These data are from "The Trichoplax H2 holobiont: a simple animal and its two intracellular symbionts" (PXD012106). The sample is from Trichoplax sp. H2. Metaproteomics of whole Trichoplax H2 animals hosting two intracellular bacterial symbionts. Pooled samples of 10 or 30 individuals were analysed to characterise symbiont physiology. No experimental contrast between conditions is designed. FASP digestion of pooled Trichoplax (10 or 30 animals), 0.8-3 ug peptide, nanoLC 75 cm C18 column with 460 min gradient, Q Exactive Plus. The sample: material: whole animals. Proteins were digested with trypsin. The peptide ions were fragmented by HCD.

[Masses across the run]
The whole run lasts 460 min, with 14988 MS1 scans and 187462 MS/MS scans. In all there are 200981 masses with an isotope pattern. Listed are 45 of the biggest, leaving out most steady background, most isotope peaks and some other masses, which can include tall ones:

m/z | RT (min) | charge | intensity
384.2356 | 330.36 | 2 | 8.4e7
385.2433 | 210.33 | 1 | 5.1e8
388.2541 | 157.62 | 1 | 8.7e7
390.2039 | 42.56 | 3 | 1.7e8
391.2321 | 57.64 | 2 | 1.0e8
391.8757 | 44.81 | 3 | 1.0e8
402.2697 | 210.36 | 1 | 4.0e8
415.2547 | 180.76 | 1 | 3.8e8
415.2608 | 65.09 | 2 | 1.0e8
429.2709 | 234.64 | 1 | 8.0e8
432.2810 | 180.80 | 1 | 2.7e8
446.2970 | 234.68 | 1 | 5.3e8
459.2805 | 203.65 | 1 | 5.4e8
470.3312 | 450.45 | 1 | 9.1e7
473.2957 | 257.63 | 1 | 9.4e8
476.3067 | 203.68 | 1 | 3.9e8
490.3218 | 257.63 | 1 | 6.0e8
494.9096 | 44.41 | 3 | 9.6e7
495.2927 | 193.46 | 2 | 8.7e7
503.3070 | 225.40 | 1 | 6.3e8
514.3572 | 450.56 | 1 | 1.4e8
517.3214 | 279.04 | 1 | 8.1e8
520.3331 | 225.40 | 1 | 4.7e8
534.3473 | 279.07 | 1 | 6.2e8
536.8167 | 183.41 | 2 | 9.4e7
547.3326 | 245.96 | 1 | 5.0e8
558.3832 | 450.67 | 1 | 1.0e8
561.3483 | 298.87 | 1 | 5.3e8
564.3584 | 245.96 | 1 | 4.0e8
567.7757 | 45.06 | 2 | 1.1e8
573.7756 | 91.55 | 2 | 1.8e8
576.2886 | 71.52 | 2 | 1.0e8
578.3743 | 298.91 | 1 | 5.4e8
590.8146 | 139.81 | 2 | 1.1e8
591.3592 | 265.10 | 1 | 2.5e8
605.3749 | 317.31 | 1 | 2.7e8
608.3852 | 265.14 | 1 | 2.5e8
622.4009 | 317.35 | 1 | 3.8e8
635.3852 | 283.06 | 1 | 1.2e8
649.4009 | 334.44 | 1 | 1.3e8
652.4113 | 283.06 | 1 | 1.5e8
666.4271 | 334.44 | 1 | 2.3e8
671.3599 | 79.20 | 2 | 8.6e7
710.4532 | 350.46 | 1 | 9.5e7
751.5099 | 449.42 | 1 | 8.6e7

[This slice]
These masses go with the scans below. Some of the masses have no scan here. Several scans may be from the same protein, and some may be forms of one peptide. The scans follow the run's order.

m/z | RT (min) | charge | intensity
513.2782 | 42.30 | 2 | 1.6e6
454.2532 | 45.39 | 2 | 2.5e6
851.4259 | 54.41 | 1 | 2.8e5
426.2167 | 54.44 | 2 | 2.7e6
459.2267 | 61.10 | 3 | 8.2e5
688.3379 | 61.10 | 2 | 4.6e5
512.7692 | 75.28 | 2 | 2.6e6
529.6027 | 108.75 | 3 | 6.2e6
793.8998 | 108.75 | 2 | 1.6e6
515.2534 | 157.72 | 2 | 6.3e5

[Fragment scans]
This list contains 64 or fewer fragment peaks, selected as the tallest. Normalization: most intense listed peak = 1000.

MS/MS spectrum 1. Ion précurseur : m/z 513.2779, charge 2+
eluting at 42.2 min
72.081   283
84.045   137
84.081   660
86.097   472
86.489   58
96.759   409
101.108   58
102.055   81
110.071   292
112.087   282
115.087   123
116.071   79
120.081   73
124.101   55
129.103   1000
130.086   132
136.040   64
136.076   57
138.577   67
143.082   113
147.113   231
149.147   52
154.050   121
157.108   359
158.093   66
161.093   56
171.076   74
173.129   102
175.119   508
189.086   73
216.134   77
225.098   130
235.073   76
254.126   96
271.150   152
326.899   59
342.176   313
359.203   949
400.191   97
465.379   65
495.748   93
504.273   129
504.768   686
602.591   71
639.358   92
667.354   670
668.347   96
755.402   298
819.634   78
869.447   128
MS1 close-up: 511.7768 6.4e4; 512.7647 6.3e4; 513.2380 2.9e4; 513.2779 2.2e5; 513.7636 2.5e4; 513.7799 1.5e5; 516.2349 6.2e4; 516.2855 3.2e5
Ion assignments: 175.119 is y1 +R, 359.203 is y3 +PS, 755.402 is y7, 869.447 is y8 +N, 271.150 is b2 +RN, 667.354 is b6, 157.108 is y1-H2O, 158.093 is y1-NH3, 342.176 is y3-NH3, 254.126 is b2-NH3, 639.358 is a6, 504.273 is precursor-H2O++, 504.768 is precursor-NH3++, 84.045 is E-H2O immonium, 86.097 is L/I immonium, 102.055 is E immonium, 112.087 is R-NH3 immonium
Peptide: RNPIGEPSR
Assignment confidence: 99%
Protein: enoyl-CoA hydratase (TRIADDRAFT_58079, B3S2M5, Trichoplax adhaerens)

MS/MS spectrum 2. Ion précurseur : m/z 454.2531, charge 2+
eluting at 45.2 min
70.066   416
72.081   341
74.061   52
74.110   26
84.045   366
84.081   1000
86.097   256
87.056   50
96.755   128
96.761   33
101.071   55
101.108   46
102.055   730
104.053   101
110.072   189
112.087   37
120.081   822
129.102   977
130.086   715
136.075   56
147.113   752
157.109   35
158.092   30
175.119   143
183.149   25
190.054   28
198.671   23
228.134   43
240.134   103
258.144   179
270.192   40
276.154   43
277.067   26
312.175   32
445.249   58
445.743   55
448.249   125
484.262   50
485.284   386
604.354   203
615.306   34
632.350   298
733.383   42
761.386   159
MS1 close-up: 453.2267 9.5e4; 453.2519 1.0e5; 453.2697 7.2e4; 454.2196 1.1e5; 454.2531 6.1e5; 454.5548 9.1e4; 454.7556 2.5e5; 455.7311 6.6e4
Ion assignments: 147.113 is y1 +K, 276.154 is y2 +E, 270.192 is b2 +RI, 485.284 is b4 +TN, 632.350 is b5 +F, 761.386 is b6 +E, 129.102 is y1-H2O, 130.086 is y1-NH3, 258.144 is y2-H2O, 733.383 is y6-H2O, 604.354 is a5, 445.249 is precursor-H2O++, 445.743 is precursor-NH3++, 74.061 is T immonium, 84.045 is E-H2O immonium, 84.081 is K-NH3 immonium, 86.097 is L/I immonium, 87.056 is N immonium, 101.108 is K immonium, 102.055 is E immonium, 112.087 is R-NH3 immonium, 120.081 is F immonium
Peptide: RITNFEK
Assignment confidence: 65%
Competing matches: something unlisted (35%)
Protein: enoyl-CoA hydratase (TRIADDRAFT_58079, B3S2M5, Trichoplax adhaerens), if the peptide is right

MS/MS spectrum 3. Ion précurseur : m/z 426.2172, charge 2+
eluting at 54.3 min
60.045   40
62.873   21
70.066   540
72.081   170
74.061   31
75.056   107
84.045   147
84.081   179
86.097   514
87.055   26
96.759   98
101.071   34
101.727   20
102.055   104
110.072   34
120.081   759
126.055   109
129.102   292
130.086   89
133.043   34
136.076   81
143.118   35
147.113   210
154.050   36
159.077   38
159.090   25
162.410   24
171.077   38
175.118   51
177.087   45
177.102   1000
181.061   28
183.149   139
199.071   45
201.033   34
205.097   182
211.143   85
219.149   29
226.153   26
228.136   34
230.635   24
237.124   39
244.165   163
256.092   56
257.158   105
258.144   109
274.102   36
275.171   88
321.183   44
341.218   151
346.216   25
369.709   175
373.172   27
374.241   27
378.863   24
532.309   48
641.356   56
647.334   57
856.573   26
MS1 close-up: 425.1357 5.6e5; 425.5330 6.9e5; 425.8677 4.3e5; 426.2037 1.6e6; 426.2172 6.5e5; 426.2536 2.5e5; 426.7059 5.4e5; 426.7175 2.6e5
Ion assignments: 147.113 is y1 +K, 275.171 is y2 +Q, 374.241 is y3 +V, 532.309 is y5 +SA, 647.334 is y6 +D, 205.097 is b2 +GF, 129.102 is y1-H2O, 130.086 is y1-NH3, 257.158 is y2-H2O, 258.144 is y2-NH3, 177.102 is a2, 159.077 is int SA, 228.136 is int VQ, 256.092 is int DSA-H2O, 274.102 is int DSA, 373.172 is int DSAV, 60.045 is S immonium, 72.081 is V immonium, 84.045 is Q-NH3 immonium, 84.081 is K-NH3 immonium, 101.071 is Q immonium, 120.081 is F immonium
Peptide: GFDSAVQK
Assignment confidence: 99%
Protein: enoyl-CoA hydratase (TRIADDRAFT_58079, B3S2M5, Trichoplax adhaerens)

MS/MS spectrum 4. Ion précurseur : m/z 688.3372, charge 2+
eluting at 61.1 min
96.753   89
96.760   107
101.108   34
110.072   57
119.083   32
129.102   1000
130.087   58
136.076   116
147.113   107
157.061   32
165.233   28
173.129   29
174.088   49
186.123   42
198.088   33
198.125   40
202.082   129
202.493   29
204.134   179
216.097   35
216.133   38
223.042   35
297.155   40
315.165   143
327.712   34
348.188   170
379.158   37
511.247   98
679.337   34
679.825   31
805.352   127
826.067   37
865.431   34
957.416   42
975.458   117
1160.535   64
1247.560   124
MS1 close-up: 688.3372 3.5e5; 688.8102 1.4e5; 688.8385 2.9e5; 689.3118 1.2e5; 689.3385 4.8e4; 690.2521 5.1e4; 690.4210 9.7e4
Ion assignments: 147.113 is y1 +K, 204.134 is y2 +G, 348.188 is y4 +GS, 511.247 is y5 +Y, 805.352 is y7 +YM, 975.458 is y9 +GI, 1160.535 is y11 +GQ, 1247.560 is y12 +S, 216.133 is b2 +KS, 865.431 is b8, 129.102 is y1-H2O, 130.087 is y1-NH3, 186.123 is y2-H2O, 198.125 is b2-H2O, 101.108 is a1, 679.337 is precursor-H2O++, 679.825 is precursor-NH3++, 202.082 is int GSG, 136.076 is Y immonium
Peptide: KSGQGIYMYGSGK
Assignment confidence: 99%
Protein: enoyl-CoA hydratase (TRIADDRAFT_58079, B3S2M5, Trichoplax adhaerens)

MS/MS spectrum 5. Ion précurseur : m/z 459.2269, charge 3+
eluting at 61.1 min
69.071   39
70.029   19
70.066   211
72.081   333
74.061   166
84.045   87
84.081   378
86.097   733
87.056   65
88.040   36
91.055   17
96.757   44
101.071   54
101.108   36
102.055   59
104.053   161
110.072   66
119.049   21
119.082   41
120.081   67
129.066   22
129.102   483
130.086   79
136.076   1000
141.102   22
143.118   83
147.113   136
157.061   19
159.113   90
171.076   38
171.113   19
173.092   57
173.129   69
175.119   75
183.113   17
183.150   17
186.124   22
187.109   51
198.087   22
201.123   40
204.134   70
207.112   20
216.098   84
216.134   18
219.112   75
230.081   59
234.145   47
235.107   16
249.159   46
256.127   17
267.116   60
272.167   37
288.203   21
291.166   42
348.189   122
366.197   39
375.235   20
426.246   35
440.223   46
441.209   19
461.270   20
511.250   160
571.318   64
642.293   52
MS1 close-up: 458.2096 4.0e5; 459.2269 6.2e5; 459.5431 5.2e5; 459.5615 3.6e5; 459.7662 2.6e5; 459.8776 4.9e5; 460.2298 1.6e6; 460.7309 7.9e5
Same neutral mass as scan 4, in a different charge state and at about the same time. Shared peaks include scan 4's b2, y1, y2, y4 and y5.
Ion assignments: 147.113 is y1 +K, 74.061 is y1++, 204.134 is y2 +G, 291.166 is y3 +S, 348.189 is y4 +G, 511.250 is y5 +Y, 256.127 is y5++, 642.293 is y6 +M, 216.134 is b2 +KS, 571.318 is b6, 129.102 is y1-H2O, 130.086 is y1-NH3, 186.124 is y2-H2O, 187.109 is y2-NH3, 440.223 is b5-H2O, 441.209 is b5-NH3, 101.108 is a1, 143.118 is int GI-CO, 171.113 is int GI, 84.045 is Q-NH3 immonium, 84.081 is K-NH3 immonium, 86.097 is L/I immonium, 101.071 is Q immonium, 104.053 is M immonium, 136.076 is Y immonium
Peptide: KSGQGIYMYGSGK
Assignment confidence: 99%
Protein: enoyl-CoA hydratase (TRIADDRAFT_58079, B3S2M5, Trichoplax adhaerens)

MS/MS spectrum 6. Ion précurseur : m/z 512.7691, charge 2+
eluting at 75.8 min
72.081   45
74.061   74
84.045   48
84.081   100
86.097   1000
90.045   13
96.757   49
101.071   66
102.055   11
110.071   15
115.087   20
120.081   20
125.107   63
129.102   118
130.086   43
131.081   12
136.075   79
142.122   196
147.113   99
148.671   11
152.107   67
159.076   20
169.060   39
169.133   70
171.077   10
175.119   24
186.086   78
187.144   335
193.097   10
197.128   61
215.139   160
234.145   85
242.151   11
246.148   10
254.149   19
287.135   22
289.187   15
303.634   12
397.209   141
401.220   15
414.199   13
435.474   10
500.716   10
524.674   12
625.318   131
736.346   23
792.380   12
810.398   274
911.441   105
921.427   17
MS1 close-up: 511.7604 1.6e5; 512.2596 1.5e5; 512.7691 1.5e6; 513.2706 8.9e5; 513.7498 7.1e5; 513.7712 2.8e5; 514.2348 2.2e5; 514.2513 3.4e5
Ion assignments: 147.113 is y1 +K, 234.145 is y2 +S, 397.209 is y3 +Y, 625.318 is y5 +LD, 810.398 is y7 +GQ, 911.441 is y8 +T, 215.139 is b2 +LT, 129.102 is y1-H2O, 130.086 is y1-NH3, 736.346 is y6-NH3, 792.380 is y7-H2O, 197.128 is b2-H2O, 254.149 is b3-H2O, 187.144 is a2, 131.081 is int TG-CO, 159.076 is int TG, 186.086 is int GQ, 242.151 is int QL, 287.135 is int TGQ, 414.199 is int GQLD, 74.061 is T immonium, 84.045 is Q-NH3 immonium, 84.081 is K-NH3 immonium, 86.097 is L/I immonium, 101.071 is Q immonium, 136.075 is Y immonium
Peptide: LTGQLDYSK
Assignment confidence: 99%
Protein: enoyl-CoA hydratase (TRIADDRAFT_58079, B3S2M5, Trichoplax adhaerens)

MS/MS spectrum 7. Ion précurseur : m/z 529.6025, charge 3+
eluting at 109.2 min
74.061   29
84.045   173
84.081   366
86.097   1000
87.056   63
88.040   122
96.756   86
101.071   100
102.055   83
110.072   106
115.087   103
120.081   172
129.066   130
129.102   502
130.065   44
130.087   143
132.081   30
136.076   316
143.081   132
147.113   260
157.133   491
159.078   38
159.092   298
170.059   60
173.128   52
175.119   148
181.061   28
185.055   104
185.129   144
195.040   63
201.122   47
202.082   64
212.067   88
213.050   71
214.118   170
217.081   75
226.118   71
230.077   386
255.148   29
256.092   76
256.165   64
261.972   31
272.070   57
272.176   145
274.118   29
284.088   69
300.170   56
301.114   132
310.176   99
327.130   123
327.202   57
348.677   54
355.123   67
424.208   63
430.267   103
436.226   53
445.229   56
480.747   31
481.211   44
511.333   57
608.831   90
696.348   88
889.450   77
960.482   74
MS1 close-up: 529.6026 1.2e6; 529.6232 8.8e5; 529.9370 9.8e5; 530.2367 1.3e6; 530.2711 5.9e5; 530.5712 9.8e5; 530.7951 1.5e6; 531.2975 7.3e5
Ion assignments: 147.113 is y1 +K, 74.061 is y1++, 310.176 is y2 +Y, 889.450 is y8, 445.229 is y8++, 960.482 is y9 +A, 480.747 is y9++, 230.077 is b2 +DN, 301.114 is b3 +A, 129.102 is y1-H2O, 130.087 is y1-NH3, 436.226 is y8-H2O++, 212.067 is b2-H2O, 213.050 is b2-NH3, 284.088 is b3-NH3, 355.123 is b4-NH3, 88.040 is a1, 202.082 is a2, 214.118 is int AAA, 256.165 is int AAL, 327.202 is int AAAL, 84.045 is Q-NH3 immonium, 84.081 is K-NH3 immonium, 86.097 is L/I immonium, 87.056 is N immonium, 101.071 is Q immonium, 110.072 is H immonium, 136.076 is Y immonium
Peptide: DNAAAALASGQHAVYK
Assignment confidence: 90%
Protein: enoyl-CoA hydratase (TRIADDRAFT_58079, B3S2M5, Trichoplax adhaerens)

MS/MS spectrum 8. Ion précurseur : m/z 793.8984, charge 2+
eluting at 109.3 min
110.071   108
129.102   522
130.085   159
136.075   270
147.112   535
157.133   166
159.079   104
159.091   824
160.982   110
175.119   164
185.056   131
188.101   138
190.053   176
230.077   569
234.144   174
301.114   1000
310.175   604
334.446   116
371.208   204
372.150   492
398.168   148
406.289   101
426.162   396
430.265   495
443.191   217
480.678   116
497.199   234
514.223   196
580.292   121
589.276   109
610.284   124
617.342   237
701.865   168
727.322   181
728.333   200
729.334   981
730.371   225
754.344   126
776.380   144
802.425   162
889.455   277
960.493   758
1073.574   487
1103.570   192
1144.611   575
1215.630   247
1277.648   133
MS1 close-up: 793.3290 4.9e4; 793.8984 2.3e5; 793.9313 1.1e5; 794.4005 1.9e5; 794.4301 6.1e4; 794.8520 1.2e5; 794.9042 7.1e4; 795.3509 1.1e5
The same neutral mass as scan 7, at another charge and at about the same time. Recurring here: that scan's b2, b3, y1, y2, y8 and y9.
Ion assignments: 147.112 is y1 +K, 310.175 is y2 +Y, 617.342 is y5 +HAV, 802.425 is y7 +GQ, 889.455 is y8 +S, 960.493 is y9 +A, 1073.574 is y10 +L, 1144.611 is y11 +A, 1215.630 is y12 +A, 230.077 is b2 +DN, 301.114 is b3 +A, 372.150 is b4 +A, 443.191 is b5 +A, 514.223 is b6 +A, 1277.648 is b14, 129.102 is y1-H2O, 130.085 is y1-NH3, 426.162 is b5-NH3, 497.199 is b6-NH3, 610.284 is b7-NH3, 110.071 is H immonium, 136.075 is Y immonium
Peptide: DNAAAALASGQHAVYK
Assignment confidence: 98%
Protein: enoyl-CoA hydratase (TRIADDRAFT_58079, B3S2M5, Trichoplax adhaerens)

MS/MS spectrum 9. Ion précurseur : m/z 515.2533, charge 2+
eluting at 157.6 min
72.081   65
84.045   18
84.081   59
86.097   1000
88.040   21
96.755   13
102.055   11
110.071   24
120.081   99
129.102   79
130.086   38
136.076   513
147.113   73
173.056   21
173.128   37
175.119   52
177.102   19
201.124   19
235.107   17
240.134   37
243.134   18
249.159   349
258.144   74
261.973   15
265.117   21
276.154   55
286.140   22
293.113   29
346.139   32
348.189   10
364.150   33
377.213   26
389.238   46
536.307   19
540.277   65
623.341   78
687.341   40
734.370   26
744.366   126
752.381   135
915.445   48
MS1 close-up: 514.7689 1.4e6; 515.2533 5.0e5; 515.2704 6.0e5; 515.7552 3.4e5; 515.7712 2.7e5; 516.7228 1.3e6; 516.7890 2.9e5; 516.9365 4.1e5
Ion assignments: 175.119 is y1 +R, 377.213 is y3 +TT, 540.277 is y4 +Y, 687.341 is y5 +F, 744.366 is y6 +G, 173.056 is b2 +DG, 286.140 is b3 +L, 88.040 is a1, 258.144 is a3, 265.117 is int YT, 86.097 is L/I immonium, 120.081 is F immonium, 136.076 is Y immonium
Peptide: DGLGFYTTR
Assignment confidence: 99%
Protein: enoyl-CoA hydratase (TRIADDRAFT_58079, B3S2M5, Trichoplax adhaerens)
Further peaks fit a co-eluting peptide: LYESFLEK, charge 2, m/z 514.77; its peaks: 147.113 is y1, 276.154 is y2, 389.238 is y3, 536.307 is y4, 623.341 is y5, 752.381 is y6, 915.445 is y7

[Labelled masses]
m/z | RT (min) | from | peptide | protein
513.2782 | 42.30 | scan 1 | RNPIGEPSR | enoyl-CoA hydratase (B3S2M5)
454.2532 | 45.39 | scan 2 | RITNFEK (uncertain) | enoyl-CoA hydratase (B3S2M5), if the peptide is right
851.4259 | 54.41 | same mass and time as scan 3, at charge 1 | GFDSAVQK | enoyl-CoA hydratase (B3S2M5)
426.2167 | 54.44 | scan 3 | GFDSAVQK | enoyl-CoA hydratase (B3S2M5)
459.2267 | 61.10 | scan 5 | KSGQGIYMYGSGK | enoyl-CoA hydratase (B3S2M5)
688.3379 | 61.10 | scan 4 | KSGQGIYMYGSGK | enoyl-CoA hydratase (B3S2M5)
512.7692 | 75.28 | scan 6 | LTGQLDYSK | enoyl-CoA hydratase (B3S2M5)
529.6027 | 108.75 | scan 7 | DNAAAALASGQHAVYK | enoyl-CoA hydratase (B3S2M5)
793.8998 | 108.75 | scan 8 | DNAAAALASGQHAVYK | enoyl-CoA hydratase (B3S2M5)
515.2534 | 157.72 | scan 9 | DGLGFYTTR | enoyl-CoA hydratase (B3S2M5)

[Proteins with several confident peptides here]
- Scans 1, 3, 4, 5, 6, 7, 8 and 9: 6 peptides of enoyl-CoA hydratase (TRIADDRAFT_58079, B3S2M5, Trichoplax adhaerens). These scans cover residues 323-331, 363-378, 401-409, 513-521, 542-549 and 603-615 of its 737 residues. Scan 2 may belong here too.